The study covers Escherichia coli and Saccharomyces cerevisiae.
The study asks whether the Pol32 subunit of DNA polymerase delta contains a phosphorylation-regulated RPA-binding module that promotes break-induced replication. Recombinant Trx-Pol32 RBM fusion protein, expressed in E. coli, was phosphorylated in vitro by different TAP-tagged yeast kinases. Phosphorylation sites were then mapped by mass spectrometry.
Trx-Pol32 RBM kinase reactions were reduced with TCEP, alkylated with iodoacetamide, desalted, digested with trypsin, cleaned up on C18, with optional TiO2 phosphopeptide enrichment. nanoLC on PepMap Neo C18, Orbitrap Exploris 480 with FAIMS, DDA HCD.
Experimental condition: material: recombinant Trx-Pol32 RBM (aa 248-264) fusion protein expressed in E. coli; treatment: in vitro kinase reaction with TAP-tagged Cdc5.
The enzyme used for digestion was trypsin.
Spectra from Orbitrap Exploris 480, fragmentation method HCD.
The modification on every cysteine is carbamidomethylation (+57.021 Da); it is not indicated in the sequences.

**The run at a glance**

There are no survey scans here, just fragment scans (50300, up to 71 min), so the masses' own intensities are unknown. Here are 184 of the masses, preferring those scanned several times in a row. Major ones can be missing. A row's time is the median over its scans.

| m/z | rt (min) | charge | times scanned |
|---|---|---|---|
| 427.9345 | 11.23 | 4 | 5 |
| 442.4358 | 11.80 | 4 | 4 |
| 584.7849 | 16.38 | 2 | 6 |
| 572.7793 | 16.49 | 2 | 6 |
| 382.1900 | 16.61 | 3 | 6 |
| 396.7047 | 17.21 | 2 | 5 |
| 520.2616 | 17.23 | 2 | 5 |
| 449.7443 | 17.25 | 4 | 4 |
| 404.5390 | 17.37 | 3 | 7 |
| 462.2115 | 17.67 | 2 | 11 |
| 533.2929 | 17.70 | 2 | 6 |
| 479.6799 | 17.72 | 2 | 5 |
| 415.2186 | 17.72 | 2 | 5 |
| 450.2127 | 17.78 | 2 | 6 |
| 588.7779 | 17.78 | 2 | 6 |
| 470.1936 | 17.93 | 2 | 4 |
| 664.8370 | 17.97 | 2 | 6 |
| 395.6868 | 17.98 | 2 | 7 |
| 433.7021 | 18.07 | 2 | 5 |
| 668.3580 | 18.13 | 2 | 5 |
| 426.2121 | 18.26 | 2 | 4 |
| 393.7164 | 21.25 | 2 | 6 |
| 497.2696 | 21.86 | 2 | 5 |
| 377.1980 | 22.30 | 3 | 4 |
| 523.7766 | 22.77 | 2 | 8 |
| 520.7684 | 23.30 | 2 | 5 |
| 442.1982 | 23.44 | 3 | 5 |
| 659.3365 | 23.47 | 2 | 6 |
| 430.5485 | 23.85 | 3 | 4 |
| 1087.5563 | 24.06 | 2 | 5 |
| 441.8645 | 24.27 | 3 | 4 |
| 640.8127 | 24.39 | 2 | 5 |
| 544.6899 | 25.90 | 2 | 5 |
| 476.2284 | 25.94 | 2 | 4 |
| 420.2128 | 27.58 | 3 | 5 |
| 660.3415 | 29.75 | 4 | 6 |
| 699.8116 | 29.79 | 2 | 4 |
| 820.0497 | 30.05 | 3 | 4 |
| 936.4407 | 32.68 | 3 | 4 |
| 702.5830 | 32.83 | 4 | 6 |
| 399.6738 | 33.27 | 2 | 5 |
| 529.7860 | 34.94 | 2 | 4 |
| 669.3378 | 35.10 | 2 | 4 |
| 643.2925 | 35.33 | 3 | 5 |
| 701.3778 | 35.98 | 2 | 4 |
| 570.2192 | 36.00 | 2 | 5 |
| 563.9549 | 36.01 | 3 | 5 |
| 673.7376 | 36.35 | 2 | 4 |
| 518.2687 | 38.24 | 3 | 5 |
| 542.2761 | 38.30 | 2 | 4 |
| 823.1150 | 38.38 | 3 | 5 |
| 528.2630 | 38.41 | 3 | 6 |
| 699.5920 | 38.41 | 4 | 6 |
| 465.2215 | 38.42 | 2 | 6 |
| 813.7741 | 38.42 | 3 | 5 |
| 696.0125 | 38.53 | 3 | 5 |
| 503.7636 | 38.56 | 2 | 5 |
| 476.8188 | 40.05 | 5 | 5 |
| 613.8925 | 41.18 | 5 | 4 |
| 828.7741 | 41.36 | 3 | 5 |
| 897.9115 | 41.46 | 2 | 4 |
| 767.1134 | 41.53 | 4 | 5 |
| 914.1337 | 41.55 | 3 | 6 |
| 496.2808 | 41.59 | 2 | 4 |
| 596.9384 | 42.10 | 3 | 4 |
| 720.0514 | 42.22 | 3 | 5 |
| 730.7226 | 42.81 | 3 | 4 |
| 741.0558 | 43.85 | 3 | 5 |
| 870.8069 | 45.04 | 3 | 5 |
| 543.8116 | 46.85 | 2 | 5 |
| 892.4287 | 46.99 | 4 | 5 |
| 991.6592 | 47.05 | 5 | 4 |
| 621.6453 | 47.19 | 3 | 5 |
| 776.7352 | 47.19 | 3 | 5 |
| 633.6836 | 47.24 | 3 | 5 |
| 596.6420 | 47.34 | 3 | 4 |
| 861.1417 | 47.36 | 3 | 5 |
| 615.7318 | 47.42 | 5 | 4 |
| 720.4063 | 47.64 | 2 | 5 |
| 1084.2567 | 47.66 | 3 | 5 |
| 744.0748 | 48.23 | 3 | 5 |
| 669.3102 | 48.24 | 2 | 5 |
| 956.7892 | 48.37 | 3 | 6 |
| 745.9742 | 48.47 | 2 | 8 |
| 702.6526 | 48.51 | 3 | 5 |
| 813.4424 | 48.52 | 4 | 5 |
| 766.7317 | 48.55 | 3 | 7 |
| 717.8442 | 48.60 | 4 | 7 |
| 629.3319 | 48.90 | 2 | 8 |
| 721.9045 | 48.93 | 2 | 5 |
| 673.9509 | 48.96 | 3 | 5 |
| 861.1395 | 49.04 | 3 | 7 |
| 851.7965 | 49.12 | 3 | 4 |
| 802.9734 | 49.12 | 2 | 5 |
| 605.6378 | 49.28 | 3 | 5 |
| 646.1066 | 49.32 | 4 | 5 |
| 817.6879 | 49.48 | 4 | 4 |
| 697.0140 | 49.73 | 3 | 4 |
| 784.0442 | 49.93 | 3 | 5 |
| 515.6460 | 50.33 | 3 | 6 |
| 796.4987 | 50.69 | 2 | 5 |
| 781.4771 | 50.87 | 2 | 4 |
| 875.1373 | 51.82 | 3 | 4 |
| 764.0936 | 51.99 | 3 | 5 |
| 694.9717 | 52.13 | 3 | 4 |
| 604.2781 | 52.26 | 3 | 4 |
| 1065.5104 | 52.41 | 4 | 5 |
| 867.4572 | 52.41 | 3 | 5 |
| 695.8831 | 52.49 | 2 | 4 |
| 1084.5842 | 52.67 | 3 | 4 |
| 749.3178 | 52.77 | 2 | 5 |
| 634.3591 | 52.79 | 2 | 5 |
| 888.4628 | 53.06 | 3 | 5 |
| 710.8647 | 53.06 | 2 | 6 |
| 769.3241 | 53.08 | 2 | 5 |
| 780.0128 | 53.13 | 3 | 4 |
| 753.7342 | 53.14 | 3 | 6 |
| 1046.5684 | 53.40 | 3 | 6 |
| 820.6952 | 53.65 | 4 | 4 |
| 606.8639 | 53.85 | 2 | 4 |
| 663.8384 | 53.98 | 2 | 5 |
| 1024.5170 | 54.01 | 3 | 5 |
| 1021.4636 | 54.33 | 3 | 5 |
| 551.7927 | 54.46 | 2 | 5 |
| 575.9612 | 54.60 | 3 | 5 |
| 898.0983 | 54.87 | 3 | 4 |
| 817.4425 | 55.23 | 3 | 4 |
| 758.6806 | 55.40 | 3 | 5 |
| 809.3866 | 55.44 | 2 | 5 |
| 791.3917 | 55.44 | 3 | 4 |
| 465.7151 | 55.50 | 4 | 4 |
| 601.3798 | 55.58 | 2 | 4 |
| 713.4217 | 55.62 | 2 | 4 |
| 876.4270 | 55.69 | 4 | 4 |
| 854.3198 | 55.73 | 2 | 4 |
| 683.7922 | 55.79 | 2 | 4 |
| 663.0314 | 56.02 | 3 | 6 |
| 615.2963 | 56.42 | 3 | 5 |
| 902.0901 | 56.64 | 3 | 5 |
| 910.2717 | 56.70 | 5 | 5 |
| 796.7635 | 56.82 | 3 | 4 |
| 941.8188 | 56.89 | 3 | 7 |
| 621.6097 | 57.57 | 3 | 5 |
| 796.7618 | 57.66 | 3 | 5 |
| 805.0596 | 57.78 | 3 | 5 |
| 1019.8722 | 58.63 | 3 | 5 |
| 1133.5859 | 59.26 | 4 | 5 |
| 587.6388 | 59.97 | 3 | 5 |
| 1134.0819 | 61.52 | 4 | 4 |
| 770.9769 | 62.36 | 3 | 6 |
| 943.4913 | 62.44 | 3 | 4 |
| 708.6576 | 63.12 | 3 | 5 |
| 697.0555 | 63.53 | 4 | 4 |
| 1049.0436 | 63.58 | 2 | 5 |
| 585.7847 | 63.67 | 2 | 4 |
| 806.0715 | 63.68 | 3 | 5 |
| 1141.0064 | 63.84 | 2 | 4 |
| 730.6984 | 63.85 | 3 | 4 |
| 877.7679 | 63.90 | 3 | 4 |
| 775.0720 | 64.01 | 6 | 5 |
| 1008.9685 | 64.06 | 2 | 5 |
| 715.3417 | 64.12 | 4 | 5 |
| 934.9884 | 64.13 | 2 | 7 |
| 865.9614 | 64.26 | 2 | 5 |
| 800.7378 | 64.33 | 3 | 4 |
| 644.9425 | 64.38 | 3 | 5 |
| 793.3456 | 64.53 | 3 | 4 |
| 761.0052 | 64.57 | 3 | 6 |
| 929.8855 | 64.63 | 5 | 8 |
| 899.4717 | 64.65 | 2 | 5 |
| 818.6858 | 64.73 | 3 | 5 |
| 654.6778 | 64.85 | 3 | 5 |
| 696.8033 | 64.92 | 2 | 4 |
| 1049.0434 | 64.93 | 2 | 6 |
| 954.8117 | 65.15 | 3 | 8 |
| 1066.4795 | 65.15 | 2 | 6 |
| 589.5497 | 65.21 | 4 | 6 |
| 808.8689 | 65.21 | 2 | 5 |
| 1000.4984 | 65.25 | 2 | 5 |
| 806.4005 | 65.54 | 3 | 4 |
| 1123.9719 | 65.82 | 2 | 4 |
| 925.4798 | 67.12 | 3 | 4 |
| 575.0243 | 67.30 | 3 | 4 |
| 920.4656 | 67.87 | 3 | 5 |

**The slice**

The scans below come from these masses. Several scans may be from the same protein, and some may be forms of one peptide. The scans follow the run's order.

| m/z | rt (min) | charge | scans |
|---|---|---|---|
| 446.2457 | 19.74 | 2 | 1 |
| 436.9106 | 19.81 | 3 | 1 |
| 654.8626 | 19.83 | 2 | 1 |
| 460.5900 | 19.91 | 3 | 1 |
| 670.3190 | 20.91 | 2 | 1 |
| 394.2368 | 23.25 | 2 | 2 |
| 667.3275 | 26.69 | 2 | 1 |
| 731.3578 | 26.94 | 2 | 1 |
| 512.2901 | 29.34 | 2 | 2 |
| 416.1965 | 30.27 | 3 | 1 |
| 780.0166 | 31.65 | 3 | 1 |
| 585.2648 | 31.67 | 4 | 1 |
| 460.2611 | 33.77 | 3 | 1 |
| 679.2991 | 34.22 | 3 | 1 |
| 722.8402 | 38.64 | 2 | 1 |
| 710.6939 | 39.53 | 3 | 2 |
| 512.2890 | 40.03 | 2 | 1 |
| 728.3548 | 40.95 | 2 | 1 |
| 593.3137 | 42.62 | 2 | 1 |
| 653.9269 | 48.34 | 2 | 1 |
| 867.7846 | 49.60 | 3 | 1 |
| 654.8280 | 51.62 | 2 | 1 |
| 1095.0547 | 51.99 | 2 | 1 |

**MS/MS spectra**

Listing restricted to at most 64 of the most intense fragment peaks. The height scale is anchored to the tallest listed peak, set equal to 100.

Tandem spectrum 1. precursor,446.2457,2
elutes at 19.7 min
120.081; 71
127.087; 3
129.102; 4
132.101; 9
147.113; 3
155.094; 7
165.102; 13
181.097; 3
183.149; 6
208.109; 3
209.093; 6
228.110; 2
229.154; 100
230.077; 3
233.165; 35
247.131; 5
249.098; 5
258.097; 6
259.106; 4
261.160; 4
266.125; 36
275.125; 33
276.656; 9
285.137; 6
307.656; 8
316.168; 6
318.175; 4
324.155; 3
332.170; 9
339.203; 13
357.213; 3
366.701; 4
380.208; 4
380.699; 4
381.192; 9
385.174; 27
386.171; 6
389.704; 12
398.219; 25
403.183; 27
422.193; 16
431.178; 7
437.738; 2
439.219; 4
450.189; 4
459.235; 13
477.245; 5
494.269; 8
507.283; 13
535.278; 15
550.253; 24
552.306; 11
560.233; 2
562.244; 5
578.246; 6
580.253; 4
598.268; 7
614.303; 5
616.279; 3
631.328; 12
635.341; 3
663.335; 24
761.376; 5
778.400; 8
Putative peptide: IFHHQPL
Estimated confidence: 99%
From: Fe(3+) dicitrate-binding periplasmic protein FecB (fecB, P15028)
Matched peaks: 132.101: y1; 229.154: y2; 357.213: y3; 494.269: y4; 631.328: y5; 316.168: y5^2+; 778.400: y6; 389.704: y6^2+; 261.160: b2; 398.219: b3; 535.278: b4; 663.335: b5; 332.170: b5^2+; 380.699: b6^2+; 339.203: y3-H2O; 477.245: y4-NH3; 614.303: y5-NH3; 307.656: y5-NH3^2+; 761.376: y6-NH3; 381.192: y6-NH3^2+; 380.208: b3-H2O; 233.165: a2; 507.283: a4; 635.341: a5; 247.131: internal HH-CO; 266.125: internal HQ; 275.125: internal HH; 285.137: internal FH; 403.183: internal HHQ; 422.193: internal FHH; 550.253: internal FHHQ; 120.081: imm(F)

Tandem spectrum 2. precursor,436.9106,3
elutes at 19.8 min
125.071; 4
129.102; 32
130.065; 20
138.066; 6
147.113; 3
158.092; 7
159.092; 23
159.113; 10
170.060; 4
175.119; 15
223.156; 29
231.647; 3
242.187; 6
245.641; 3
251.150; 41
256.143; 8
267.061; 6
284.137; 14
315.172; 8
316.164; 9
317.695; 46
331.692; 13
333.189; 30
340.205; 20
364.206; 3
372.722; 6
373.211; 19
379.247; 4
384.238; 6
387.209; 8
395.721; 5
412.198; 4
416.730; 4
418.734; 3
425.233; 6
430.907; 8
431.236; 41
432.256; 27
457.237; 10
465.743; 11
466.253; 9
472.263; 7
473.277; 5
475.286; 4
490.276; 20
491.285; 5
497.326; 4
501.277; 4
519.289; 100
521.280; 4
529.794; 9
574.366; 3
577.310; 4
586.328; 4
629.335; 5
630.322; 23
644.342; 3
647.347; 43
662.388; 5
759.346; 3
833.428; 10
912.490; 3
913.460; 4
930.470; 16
Putative peptide: HLKPWQSVGTR
Estimated confidence: 99%
From: Fe(3+) dicitrate-binding periplasmic protein FecB (fecB, P15028)
Matched peaks: 175.119: y1; 333.189: y3; 432.256: y4; 519.289: y5; 647.347: y6; 833.428: y7; 930.470: y8; 465.743: y8^2+; 529.794: y9^2+; 586.328: y10^2+; 251.150: b2; 379.247: b3; 331.692: b5^2+; 395.721: b6^2+; 158.092: y1-NH3; 316.164: y3-NH3; 501.277: y5-H2O; 629.335: y6-H2O; 630.322: y6-NH3; 913.460: y8-NH3; 521.280: y9-NH3^2+; 387.209: b6-NH3^2+; 223.156: a2; 430.907: prec-H2O^3+; 431.236: prec-NH3^3+; 242.187: internal LK; 256.143: internal PW-CO; 284.137: internal PW; 412.198: internal PWQ; 159.092: imm(W)

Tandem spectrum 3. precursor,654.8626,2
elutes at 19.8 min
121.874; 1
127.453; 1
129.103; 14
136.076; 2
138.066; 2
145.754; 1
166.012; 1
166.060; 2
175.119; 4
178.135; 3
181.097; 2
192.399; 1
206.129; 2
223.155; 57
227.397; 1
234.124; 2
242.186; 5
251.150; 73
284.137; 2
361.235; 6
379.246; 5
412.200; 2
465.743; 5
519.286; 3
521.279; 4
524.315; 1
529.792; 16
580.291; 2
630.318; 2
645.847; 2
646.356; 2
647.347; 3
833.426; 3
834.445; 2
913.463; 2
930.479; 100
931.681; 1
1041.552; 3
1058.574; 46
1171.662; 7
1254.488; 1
The same neutral mass as scan 2, at another charge and at about the same time. Shared peaks include scan 2's b3, y1, y5, y6, y7, y8, y8^2+ and y9^2+.
Putative peptide: HLKPWQSVGTR
Estimated confidence: 99%
From: Fe(3+) dicitrate-binding periplasmic protein FecB (fecB, P15028)
Matched peaks: 175.119: y1; 519.286: y5; 647.347: y6; 833.426: y7; 930.479: y8; 465.743: y8^2+; 1058.574: y9; 529.792: y9^2+; 1171.662: y10; 251.150: b2; 379.246: b3; 630.318: y6-NH3; 1041.552: y9-NH3; 521.279: y9-NH3^2+; 361.235: b3-H2O; 223.155: a2; 242.186: internal LK; 284.137: internal PW; 412.200: internal PWQ

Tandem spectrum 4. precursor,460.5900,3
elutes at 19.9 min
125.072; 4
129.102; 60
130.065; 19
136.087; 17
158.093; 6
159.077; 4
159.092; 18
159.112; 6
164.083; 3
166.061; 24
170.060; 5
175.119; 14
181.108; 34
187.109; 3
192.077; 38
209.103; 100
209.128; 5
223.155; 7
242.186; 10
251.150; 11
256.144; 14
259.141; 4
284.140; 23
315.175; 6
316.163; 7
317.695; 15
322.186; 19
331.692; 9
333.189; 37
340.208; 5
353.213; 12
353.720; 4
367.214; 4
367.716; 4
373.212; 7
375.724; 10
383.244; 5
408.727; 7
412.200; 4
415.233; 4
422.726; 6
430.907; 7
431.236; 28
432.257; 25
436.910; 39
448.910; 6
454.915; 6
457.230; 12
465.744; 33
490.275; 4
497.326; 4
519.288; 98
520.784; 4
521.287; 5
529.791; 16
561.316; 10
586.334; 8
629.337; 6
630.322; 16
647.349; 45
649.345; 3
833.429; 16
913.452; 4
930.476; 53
Relative to scan 3, the neutral mass is about 71.04 Da heavier. Shared peaks include scan 3's y1, y5, y6, y7, y8, y8^2+ and y9^2+. Moved by the same mass: that scan's b2 to 322.186 (b3 here).
Putative peptide: AHLKPWQSVGTR
Estimated confidence: 99%
From: Fe(3+) dicitrate-binding periplasmic protein FecB (fecB, P15028)
Matched peaks: 175.119: y1; 333.189: y3; 432.257: y4; 519.288: y5; 647.349: y6; 833.429: y7; 930.476: y8; 465.744: y8^2+; 529.791: y9^2+; 586.334: y10^2+; 436.910: y11^3+; 209.103: b2; 322.186: b3; 367.214: b6^2+; 431.236: b7^2+; 158.093: y1-NH3; 259.141: y2-NH3; 315.175: y3-H2O; 316.163: y3-NH3; 415.233: y4-NH3; 629.337: y6-H2O; 630.322: y6-NH3; 913.452: y8-NH3; 457.230: y8-NH3^2+; 520.784: y9-H2O^2+; 422.726: b7-NH3^2+; 181.108: a2; 454.915: prec-NH3^3+; 159.077: internal GT; 159.112: internal SV-CO; 187.109: internal SV; 223.155: internal HL-CO; 242.186: internal LK; 251.150: internal HL; 256.144: internal PW-CO; 284.140: internal PW; 412.200: internal PWQ; 159.092: imm(W)

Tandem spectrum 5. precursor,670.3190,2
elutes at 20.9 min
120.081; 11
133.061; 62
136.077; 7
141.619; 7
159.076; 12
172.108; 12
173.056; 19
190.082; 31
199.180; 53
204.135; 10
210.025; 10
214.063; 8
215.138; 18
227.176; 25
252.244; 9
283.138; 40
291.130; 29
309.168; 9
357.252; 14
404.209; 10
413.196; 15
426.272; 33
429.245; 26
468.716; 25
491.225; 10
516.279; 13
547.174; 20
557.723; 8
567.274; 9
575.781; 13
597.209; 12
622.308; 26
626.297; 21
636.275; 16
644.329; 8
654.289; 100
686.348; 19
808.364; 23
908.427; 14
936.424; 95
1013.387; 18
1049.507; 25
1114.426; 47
Putative peptide: unidentified

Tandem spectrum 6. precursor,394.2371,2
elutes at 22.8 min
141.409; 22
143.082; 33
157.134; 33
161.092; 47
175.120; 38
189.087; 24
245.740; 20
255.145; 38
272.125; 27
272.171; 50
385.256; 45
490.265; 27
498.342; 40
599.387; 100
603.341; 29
Putative peptide: STTLIPR
Estimated confidence: 99%
From: Chromosome partition protein MukE (mukE, P22524)
Matched peaks: 175.120: y1; 272.171: y2; 385.256: y3; 498.342: y4; 599.387: y5; 189.087: b2; 255.145: y2-NH3; 272.125: b3-H2O; 161.092: a2

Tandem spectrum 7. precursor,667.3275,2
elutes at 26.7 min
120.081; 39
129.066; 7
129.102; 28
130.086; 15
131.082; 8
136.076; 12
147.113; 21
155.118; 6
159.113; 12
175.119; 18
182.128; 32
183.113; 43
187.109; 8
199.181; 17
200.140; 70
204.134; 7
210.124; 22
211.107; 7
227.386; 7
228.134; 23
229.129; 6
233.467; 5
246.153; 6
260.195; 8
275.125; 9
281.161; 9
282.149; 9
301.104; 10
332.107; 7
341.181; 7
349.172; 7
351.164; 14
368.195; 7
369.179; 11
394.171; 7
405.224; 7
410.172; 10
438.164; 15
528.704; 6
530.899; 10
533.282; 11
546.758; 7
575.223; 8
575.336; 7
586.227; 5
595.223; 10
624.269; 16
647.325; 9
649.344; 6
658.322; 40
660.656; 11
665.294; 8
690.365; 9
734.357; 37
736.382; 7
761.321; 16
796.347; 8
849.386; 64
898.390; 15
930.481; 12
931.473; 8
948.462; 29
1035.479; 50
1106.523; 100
Putative peptide: QVASVDSNTWAR
Estimated confidence: 99%
From: Fe(3+) dicitrate-binding periplasmic protein FecB (fecB, P15028)
Matched peaks: 175.119: y1; 246.153: y2; 533.282: y4; 647.325: y5; 734.357: y6; 849.386: y7; 948.462: y8; 1035.479: y9; 1106.523: y10; 228.134: b2; 229.129: y2-NH3; 210.124: b2-H2O; 211.107: b2-NH3; 281.161: b3-H2O; 282.149: b3-NH3; 368.195: b4-H2O; 369.179: b4-NH3; 200.140: a2; 658.322: prec-H2O^2+; 159.113: internal SV-CO; 187.109: internal SV

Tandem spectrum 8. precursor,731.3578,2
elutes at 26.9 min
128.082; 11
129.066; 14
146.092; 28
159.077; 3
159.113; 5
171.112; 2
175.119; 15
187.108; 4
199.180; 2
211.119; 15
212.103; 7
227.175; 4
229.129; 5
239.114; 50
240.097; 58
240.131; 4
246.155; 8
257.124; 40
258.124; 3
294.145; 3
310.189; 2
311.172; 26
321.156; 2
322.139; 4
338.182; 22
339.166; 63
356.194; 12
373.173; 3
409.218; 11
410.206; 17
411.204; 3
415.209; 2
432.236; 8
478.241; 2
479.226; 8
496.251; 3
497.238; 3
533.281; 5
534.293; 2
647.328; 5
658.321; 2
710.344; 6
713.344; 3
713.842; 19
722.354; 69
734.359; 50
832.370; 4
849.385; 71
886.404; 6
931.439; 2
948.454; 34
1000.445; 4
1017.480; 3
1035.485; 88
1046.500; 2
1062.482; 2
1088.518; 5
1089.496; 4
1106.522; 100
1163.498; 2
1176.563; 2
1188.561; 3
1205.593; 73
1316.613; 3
Compared with scan 7, this peptide measures about 128.06 Da heavier. Recurring here: scan 7's y2, y4, y5, y6, y7, y8, y9 and y10. Shifted by that mass: that scan's b2 to 356.194 (b3 here).
Putative peptide: QQVASVDSNTWAR
Estimated confidence: 99%
From: Fe(3+) dicitrate-binding periplasmic protein FecB (fecB, P15028)
Matched peaks: 175.119: y1; 246.155: y2; 432.236: y3; 533.281: y4; 647.328: y5; 734.359: y6; 849.385: y7; 948.454: y8; 1035.485: y9; 1106.522: y10; 1205.593: y11; 257.124: b2; 356.194: b3; 415.209: y3-NH3; 1017.480: y9-H2O; 1088.518: y10-H2O; 1089.496: y10-NH3; 1188.561: y11-NH3; 1316.613: y12-NH3; 658.321: y12-H2O^2+; 239.114: b2-H2O; 240.097: b2-NH3; 338.182: b3-H2O; 339.166: b3-NH3; 409.218: b4-H2O; 410.206: b4-NH3; 496.251: b5-H2O; 497.238: b5-NH3; 710.344: b7-H2O; 229.129: a2; 722.354: prec-H2O^2+; 159.077: internal AS; 159.113: internal SV-CO; 171.112: internal VA; 187.108: internal SV; 258.124: internal WA; 373.173: internal ASVD

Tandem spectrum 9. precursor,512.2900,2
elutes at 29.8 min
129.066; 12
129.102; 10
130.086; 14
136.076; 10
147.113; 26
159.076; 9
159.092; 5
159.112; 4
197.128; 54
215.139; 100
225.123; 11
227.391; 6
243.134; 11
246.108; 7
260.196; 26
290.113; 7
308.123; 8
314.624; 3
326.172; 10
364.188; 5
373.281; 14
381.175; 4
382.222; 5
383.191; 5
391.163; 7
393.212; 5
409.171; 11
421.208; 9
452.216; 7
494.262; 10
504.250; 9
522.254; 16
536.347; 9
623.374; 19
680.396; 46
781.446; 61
Putative peptide: EITGSYIIK
Estimated confidence: 99%
From: Lysine--tRNA ligase, cytoplasmic (KRS1, P15180, Saccharomyces cerevisiae)
Matched peaks: 147.113: y1; 260.196: y2; 373.281: y3; 536.347: y4; 623.374: y5; 680.396: y6; 781.446: y7; 243.134: b2; 129.102: y1-H2O; 130.086: y1-NH3; 382.222: y7-H2O^2+; 225.123: b2-H2O; 326.172: b3-H2O; 383.191: b4-H2O; 215.139: a2; 159.076: internal TG; 246.108: internal TGS; 290.113: internal GSY-H2O; 308.123: internal GSY; 364.188: internal SYI; 409.171: internal TGSY; 421.208: internal GSYI; 136.076: imm(Y)

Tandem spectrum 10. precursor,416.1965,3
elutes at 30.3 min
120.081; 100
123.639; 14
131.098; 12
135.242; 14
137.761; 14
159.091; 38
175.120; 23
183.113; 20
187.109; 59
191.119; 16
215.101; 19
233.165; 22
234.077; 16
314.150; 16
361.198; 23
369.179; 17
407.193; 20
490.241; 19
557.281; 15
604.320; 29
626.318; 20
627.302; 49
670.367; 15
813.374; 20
Putative peptide: SQAFWHEWR
Estimated confidence: 99%
From: Fumarate reductase flavoprotein subunit (frdA, P00363)
Matched peaks: 175.120: y1; 361.198: y2; 490.241: y3; 627.302: y4; 314.150: y4^2+; 813.374: y5; 407.193: y5^2+; 120.081: imm(F); 159.091: imm(W)

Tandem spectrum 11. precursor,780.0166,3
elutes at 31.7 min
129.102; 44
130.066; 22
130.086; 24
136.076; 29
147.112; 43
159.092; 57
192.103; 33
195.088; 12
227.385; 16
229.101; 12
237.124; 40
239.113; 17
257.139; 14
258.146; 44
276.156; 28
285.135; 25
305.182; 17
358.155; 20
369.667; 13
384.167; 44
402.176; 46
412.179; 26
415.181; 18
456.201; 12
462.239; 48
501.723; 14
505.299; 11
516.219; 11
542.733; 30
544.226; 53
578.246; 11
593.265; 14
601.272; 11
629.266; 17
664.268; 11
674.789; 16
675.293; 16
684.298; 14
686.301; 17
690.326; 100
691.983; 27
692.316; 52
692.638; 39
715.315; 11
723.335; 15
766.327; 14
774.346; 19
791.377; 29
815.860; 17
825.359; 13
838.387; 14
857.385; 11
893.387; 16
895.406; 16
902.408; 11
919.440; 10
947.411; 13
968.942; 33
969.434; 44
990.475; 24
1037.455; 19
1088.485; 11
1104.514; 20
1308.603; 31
Putative peptide: YTHFDAGTHGFNAQTPMWEK
Estimated confidence: 99%
From: UPF0304 protein YfbU (yfbU, Q8XCV1)
Matched peaks: 147.112: y1; 276.156: y2; 462.239: y3; 593.265: y4; 690.326: y5; 791.377: y6; 919.440: y7; 990.475: y8; 1104.514: y9; 1308.603: y11; 723.335: y12^2+; 895.406: y16^2+; 968.942: y17^2+; 1037.455: y18^2+; 691.983: y18^3+; 402.176: b3; 664.268: b5; 893.387: b8; 544.226: b10^2+; 674.789: b12^2+; 774.346: b14^2+; 129.102: y1-H2O; 130.086: y1-NH3; 258.146: y2-H2O; 130.066: y2-NH3^2+; 902.408: y7-NH3; 384.167: b3-H2O; 815.860: b15-H2O^2+; 237.124: a2; 195.088: internal HG; 229.101: internal PM; 239.113: internal TH; 257.139: internal HF-CO; 285.135: internal HF; 415.181: internal PMW; 456.201: internal HGFN; 136.076: imm(Y); 159.092: imm(W); 675.293: b12^2+ isotope; 692.316: y18^3+ isotope

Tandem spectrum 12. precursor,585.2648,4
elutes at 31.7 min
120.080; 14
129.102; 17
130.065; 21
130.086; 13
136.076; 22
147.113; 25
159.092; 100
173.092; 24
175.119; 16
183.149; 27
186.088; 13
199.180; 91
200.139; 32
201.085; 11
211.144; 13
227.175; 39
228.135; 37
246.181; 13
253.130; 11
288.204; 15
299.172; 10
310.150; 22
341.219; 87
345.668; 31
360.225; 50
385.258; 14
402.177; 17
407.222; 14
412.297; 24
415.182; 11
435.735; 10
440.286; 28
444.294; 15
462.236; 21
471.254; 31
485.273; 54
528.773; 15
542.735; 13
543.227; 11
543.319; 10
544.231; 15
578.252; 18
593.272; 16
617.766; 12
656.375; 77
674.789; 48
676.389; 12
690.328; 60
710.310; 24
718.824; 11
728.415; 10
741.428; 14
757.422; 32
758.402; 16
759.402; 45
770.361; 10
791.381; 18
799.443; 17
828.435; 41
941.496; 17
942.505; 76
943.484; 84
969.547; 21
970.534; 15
The same neutral mass as scan 11, in a different charge state and at about the same time. Recurring here: scan 11's b3, b10^2+, b12^2+, y1, y3, y4, y5 and y6.
Putative peptide: YTHFDAGTHGFNAQTPMWEK
Estimated confidence: 99%
From: UPF0304 protein YfbU (yfbU, Q8XCV1)
Matched peaks: 147.113: y1; 462.236: y3; 593.272: y4; 690.328: y5; 345.668: y5^2+; 791.381: y6; 402.177: b3; 544.231: b10^2+; 617.766: b11^2+; 674.789: b12^2+; 710.310: b13^2+; 129.102: y1-H2O; 130.086: y1-NH3; 415.182: internal PMW; 120.080: imm(F); 136.076: imm(Y); 159.092: imm(W)

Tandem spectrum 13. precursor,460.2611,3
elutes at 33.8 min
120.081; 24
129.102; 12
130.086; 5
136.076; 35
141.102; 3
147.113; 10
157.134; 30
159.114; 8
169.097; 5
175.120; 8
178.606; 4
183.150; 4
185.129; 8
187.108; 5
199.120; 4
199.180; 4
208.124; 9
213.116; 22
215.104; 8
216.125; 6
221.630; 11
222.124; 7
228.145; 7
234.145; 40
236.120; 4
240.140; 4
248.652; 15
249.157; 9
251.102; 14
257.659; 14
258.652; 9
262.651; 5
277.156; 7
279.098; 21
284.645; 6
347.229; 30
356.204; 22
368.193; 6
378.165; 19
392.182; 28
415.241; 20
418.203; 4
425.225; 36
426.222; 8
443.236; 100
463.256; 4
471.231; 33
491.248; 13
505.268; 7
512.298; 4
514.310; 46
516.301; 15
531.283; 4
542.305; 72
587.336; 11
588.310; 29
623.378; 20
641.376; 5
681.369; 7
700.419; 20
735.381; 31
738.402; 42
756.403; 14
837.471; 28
Putative peptide: RAQSVVDYLISK
Estimated confidence: 99%
From: Outer membrane protein A (ompA, P0A911)
Matched peaks: 147.113: y1; 234.145: y2; 347.229: y3; 623.378: y5; 738.402: y6; 837.471: y7; 228.145: b2; 356.204: b3; 178.606: b3^2+; 443.236: b4; 222.124: b4^2+; 542.305: b5; 641.376: b6; 756.403: b7; 129.102: y1-H2O; 130.086: y1-NH3; 425.225: b4-H2O; 213.116: b4-H2O^2+; 262.651: b5-H2O^2+; 415.241: a4; 514.310: a5; 159.114: internal SV-CO; 169.097: internal SV-H2O; 187.108: internal SV; 215.104: internal VD; 251.102: internal DY-CO; 277.156: internal YL; 279.098: internal DY; 378.165: internal VDY; 392.182: internal DYL; 491.248: internal VDYL; 505.268: internal DYLI; 136.076: imm(Y)

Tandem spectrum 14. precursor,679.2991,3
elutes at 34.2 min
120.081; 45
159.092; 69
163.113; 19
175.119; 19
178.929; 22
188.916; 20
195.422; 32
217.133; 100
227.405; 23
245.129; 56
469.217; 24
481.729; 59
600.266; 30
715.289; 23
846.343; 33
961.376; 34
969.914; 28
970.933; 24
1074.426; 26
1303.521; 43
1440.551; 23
Putative peptide: PFITHHNDLDMDMYMR
Estimated confidence: 99%
From: Lysine--tRNA ligase, cytoplasmic (KRS1, P15180, Saccharomyces cerevisiae)
Matched peaks: 175.119: y1; 469.217: y3; 600.266: y4; 715.289: y5; 846.343: y6; 961.376: y7; 1074.426: y8; 1303.521: y10; 1440.551: y11; 969.914: y15^2+; 245.129: b2; 481.729: b8^2+; 217.133: a2; 120.081: imm(F)

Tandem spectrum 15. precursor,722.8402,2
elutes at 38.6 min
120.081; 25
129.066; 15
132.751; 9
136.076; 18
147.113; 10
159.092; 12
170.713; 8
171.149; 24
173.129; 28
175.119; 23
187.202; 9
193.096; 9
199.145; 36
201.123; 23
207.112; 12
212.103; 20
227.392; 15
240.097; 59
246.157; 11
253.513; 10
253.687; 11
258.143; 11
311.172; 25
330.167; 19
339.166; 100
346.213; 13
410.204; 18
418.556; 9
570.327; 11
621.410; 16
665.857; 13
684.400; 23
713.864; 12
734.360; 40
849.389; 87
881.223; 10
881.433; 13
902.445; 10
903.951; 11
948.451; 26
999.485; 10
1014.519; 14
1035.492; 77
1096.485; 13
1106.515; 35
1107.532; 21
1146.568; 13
Relative to scan 8, the neutral mass is about 17.04 Da lighter. Recurring here: scan 8's y1, y2, y6, y7, y8, y9 and y10. Moved by the same mass: that scan's b3 to 339.166.
Putative peptide: (-17.03)-QQVASVDSNTWAR
Estimated confidence: 90%
From: Fe(3+) dicitrate-binding periplasmic protein FecB (fecB, P15028)
Matched peaks: 175.119: y1; 246.157: y2; 734.360: y6; 849.389: y7; 948.451: y8; 1035.492: y9; 1106.515: y10; 240.097: b2; 339.166: b3; 410.204: b4; 212.103: a2; 311.172: a3; 258.143: internal VAS; 159.092: imm(W)

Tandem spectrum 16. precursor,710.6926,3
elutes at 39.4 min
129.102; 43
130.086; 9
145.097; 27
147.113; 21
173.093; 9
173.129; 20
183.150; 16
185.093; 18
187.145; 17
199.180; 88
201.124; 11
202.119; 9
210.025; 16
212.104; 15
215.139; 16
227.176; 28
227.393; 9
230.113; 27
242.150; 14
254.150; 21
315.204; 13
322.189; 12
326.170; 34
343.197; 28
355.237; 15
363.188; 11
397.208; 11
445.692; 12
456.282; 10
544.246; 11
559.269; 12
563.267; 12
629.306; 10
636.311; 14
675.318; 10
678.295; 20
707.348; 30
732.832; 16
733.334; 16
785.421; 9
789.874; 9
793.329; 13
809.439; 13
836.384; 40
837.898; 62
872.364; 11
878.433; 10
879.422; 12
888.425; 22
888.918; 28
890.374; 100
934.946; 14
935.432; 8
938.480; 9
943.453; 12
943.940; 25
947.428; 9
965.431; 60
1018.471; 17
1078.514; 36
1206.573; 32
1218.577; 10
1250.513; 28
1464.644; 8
Putative peptide: LLQTPIDMSLKPN(+0.98)DAESEK
Estimated confidence: 99%
From: Pyruvate decarboxylase isozyme 1 (PDC1, P06169, Saccharomyces cerevisiae)
Matched peaks: 147.113: y1; 363.188: y3; 563.267: y5; 678.295: y6; 793.329: y7; 890.374: y8; 445.692: y8^2+; 1018.471: y9; 1218.577: y11; 675.318: y12^2+; 1464.644: y13; 732.832: y13^2+; 837.898: y15^2+; 888.425: y16^2+; 227.176: b2; 355.237: b3; 456.282: b4; 129.102: y1-H2O; 130.086: y1-NH3; 173.093: y3-H2O^2+; 872.364: y8-H2O; 879.422: y16-H2O^2+; 943.453: y17-H2O^2+; 943.940: y17-NH3^2+; 199.180: a2; 173.129: internal SL-CO; 201.124: internal SL; 202.119: internal QT-CO; 212.104: internal QT-H2O; 230.113: internal QT; 242.150: internal LQ; 326.170: internal PID; 343.197: internal LQT; 544.246: internal PIDMS; 733.334: y13^2+ isotope

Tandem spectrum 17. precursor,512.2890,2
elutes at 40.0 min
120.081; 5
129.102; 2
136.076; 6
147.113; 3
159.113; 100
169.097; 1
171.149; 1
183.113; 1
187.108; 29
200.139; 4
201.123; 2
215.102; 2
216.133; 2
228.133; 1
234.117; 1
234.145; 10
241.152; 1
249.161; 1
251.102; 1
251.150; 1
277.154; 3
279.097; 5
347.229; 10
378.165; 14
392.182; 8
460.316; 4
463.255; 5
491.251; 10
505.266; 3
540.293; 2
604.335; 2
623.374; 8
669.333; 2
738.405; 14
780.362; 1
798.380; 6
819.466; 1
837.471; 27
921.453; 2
Relative to scan 13, this peptide measures about 355.20 Da lighter. Shared peaks include scan 13's y1, y2, y3, y5, y6 and y7. Moved by the same mass: that scan's b5 to 187.108 (b2 here).
Putative peptide: SVVDYLISK
Estimated confidence: 99%
From: Outer membrane protein A (ompA, P0A911)
Matched peaks: 147.113: y1; 234.145: y2; 347.229: y3; 460.316: y4; 623.374: y5; 738.405: y6; 837.471: y7; 187.108: b2; 129.102: y1-H2O; 216.133: y2-H2O; 819.466: y7-H2O; 169.097: b2-H2O; 159.113: a2; 183.113: internal IS-H2O; 201.123: internal IS; 215.102: internal VD; 249.161: internal YL-CO; 251.102: internal DY-CO; 277.154: internal YL; 279.097: internal DY; 378.165: internal VDY; 392.182: internal DYL; 491.251: internal VDYL; 505.266: internal DYLI; 136.076: imm(Y)

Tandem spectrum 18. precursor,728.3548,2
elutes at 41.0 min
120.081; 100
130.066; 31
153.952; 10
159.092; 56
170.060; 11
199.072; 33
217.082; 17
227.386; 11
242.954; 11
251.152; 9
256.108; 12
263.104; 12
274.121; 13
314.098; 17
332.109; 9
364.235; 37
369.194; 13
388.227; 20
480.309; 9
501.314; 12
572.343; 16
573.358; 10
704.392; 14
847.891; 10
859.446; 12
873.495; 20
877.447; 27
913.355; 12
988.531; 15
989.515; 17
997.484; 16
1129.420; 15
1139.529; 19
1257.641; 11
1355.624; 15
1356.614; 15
Putative peptide: unassigned

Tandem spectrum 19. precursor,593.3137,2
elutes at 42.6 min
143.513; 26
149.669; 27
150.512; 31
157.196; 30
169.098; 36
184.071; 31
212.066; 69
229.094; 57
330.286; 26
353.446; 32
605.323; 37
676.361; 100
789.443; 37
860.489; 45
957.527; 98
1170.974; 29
Putative peptide: NNPAIALMWR
Estimated confidence: 99%
From: 6-phosphogluconate dehydrogenase, decarboxylating 1 (GND1, P38720, Saccharomyces cerevisiae) (or a close relative)
Matched peaks: 605.323: y4; 676.361: y5; 789.443: y6; 860.489: y7; 957.527: y8; 229.094: b2; 212.066: b2-NH3; 169.098: internal PA

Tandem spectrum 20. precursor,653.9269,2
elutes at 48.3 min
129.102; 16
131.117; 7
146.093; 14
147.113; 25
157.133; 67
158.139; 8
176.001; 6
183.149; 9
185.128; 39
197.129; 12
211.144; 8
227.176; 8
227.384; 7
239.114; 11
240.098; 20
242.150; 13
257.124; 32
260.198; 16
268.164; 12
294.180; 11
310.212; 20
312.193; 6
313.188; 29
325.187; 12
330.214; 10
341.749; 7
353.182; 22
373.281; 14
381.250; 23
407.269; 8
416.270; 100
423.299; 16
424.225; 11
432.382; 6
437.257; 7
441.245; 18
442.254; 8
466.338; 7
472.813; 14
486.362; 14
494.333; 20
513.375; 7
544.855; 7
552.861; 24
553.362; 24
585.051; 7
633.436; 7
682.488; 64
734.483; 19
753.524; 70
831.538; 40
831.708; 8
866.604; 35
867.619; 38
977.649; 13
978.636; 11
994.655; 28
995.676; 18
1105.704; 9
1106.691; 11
Putative peptide: ALQQIAPVLLLK
Estimated confidence: 99%
From: Fe(3+) dicitrate-binding periplasmic protein FecB (fecB, P15028)
Matched peaks: 147.113: y1; 260.198: y2; 373.281: y3; 486.362: y4; 682.488: y6; 341.749: y6^2+; 753.524: y7; 866.604: y8; 994.655: y9; 185.128: b2; 313.188: b3; 441.245: b4; 129.102: y1-H2O; 977.649: y9-NH3; 1105.704: y10-NH3; 553.362: y10-NH3^2+; 424.225: b4-NH3; 157.133: a2; 197.129: internal PV; 227.176: internal LL; 242.150: internal LQ; 257.124: internal QQ; 268.164: internal APV; 310.212: internal PVL; 381.250: internal IAPV; 423.299: internal PVLL

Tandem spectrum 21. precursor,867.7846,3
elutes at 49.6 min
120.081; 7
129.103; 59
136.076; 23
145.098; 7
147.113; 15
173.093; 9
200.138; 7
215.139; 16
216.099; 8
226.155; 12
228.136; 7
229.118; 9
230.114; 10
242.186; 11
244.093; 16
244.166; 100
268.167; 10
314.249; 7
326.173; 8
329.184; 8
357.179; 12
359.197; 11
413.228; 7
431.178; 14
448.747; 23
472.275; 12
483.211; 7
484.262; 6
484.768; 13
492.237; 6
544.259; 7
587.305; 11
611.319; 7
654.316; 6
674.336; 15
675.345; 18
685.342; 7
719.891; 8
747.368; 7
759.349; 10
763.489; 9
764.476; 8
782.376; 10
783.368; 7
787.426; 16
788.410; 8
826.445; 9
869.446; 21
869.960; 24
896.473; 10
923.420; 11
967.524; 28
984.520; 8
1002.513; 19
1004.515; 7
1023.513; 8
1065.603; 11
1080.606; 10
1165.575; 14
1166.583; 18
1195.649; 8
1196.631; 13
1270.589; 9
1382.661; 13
Putative peptide: ATLKPEGQAALDQLYSQLSN(+0.98)LDPK
Estimated confidence: 99%
From: Outer membrane protein A (ompA, P0A911)
Matched peaks: 147.113: y1; 244.166: y2; 359.197: y3; 472.275: y4; 587.305: y5; 674.336: y6; 787.426: y7; 1002.513: y9; 1165.575: y10; 173.093: b2; 413.228: b8^2+; 448.747: b9^2+; 967.524: b10; 484.262: b10^2+; 1080.606: b11; 129.103: y1-H2O; 226.155: y2-H2O; 268.167: b3-H2O; 145.098: a2; 215.139: internal TL; 216.099: internal SQ; 229.118: internal LD; 242.186: internal LK; 244.093: internal DQ; 326.173: internal LDP; 329.184: internal SQL; 357.179: internal LDQ; 431.178: internal SN(+0.98)LD; 136.076: imm(Y); 1166.583: y10 isotope

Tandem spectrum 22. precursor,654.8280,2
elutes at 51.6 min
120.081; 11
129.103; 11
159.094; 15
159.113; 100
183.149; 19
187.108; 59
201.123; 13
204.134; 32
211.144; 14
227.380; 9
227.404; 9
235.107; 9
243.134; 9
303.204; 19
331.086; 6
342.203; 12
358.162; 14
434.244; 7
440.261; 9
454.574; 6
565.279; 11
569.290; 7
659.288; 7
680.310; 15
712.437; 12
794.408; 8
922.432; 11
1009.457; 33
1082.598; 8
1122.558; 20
Putative peptide: SVLSELDMMVGK
Estimated confidence: 99%
From: Chromosome partition protein MukE (mukE, P22524)
Matched peaks: 204.134: y2; 303.204: y3; 434.244: y4; 565.279: y5; 680.310: y6; 922.432: y8; 1009.457: y9; 1122.558: y10; 187.108: b2; 129.103: y1-H2O; 159.113: a2; 201.123: internal LS; 243.134: internal EL; 358.162: internal ELD

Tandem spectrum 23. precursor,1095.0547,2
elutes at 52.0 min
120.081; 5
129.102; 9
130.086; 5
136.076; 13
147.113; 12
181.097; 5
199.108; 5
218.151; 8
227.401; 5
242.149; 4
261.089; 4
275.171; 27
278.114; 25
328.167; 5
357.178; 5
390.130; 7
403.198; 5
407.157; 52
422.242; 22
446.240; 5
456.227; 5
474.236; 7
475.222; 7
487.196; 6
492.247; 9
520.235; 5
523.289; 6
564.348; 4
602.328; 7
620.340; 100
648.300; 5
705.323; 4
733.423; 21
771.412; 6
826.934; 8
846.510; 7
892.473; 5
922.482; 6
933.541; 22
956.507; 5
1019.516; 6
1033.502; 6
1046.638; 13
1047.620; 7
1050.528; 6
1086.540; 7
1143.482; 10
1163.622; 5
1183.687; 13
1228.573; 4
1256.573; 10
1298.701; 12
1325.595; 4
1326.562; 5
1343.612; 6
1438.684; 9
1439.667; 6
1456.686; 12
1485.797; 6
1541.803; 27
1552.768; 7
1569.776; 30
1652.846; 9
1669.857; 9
Putative peptide: YNEIQGWDHLSLLPTFGAK
Estimated confidence: 99%
From: Pyruvate decarboxylase isozyme 1 (PDC1, P06169, Saccharomyces cerevisiae)
Matched peaks: 147.113: y1; 218.151: y2; 275.171: y3; 422.242: y4; 523.289: y5; 620.340: y6; 733.423: y7; 846.510: y8; 933.541: y9; 1046.638: y10; 1183.687: y11; 1298.701: y12; 1541.803: y14; 771.412: y14^2+; 1669.857: y15; 956.507: y17^2+; 278.114: b2; 407.157: b3; 520.235: b4; 648.300: b5; 705.323: b6; 1143.482: b9; 1256.573: b10; 1343.612: b11; 1456.686: b12; 1569.776: b13; 129.102: y1-H2O; 130.086: y1-NH3; 602.328: y6-H2O; 1652.846: y15-NH3; 826.934: y15-NH3^2+; 261.089: b2-NH3; 390.130: b3-NH3; 1325.595: b11-H2O; 1326.562: b11-NH3; 1438.684: b12-H2O; 1439.667: b12-NH3; 492.247: a4; 1228.573: a10; 1086.540: prec-NH3^2+; 181.097: internal PT-H2O; 199.108: internal PT; 242.149: internal IQ; 357.178: internal NEI; 403.198: internal PTFG; 474.236: internal PTFGA; 487.196: internal QGWD; 120.081: imm(F); 136.076: imm(Y)

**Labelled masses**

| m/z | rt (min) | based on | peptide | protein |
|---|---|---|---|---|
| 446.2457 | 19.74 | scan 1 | IFHHQPL | fecB |
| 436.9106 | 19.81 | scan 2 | HLKPWQSVGTR | fecB |
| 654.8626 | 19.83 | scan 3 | HLKPWQSVGTR | fecB |
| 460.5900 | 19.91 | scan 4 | AHLKPWQSVGTR | fecB |
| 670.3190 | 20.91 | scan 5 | unknown | - |
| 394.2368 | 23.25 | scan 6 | STTLIPR | mukE |
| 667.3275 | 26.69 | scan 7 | QVASVDSNTWAR | fecB |
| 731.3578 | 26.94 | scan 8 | QQVASVDSNTWAR | fecB |
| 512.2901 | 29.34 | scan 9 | EITGSYIIK | KRS1 |
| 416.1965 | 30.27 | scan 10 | SQAFWHEWR | frdA |
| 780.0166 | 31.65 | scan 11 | YTHFDAGTHGFNAQTPMWEK | yfbU |
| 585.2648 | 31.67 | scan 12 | YTHFDAGTHGFNAQTPMWEK | yfbU |
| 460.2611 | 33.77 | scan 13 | RAQSVVDYLISK | ompA |
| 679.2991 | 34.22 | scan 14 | PFITHHNDLDMDMYMR | KRS1 |
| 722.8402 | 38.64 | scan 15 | (-17.03)-QQVASVDSNTWAR | fecB |
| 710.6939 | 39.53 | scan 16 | LLQTPIDMSLKPN(+0.98)DAESEK | PDC1 |
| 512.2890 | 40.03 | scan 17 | SVVDYLISK | ompA |
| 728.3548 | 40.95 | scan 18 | unknown | - |
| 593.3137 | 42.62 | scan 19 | NNPAIALMWR | GND1 (or a close relative) |
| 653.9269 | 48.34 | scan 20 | ALQQIAPVLLLK | fecB |
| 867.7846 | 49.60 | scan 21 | ATLKPEGQAALDQLYSQLSN(+0.98)LDPK | ompA |
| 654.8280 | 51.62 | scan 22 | SVLSELDMMVGK | mukE |
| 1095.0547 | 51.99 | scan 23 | YNEIQGWDHLSLLPTFGAK | PDC1 |

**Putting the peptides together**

- Scans 1, 2, 3, 4, 7, 8, 15 and 20: 6 peptides of Fe(3+) dicitrate-binding periplasmic protein FecB (fecB, P15028). These scans cover residues 76-87, 116-127, 261-273 and 290-296 of its 300 residues.
- Scans 6 and 22: 2 peptides of Chromosome partition protein MukE (mukE, P22524). These scans cover residues 79-97 of its 234 residues.
- Scans 9 and 14: 2 peptides of Lysine--tRNA ligase, cytoplasmic (KRS1, P15180, Saccharomyces cerevisiae). These scans cover residues 285-300 and 367-375 of its 591 residues.
- Scans 13, 17 and 21: 3 peptides of Outer membrane protein A (ompA, P0A911). These scans cover residues 228-251 and 277-288 of its 346 residues.
- Scans 16 and 23: 2 peptides of Pyruvate decarboxylase isozyme 1 (PDC1, P06169, Saccharomyces cerevisiae). These scans cover residues 180-198 and 487-505 of its 563 residues.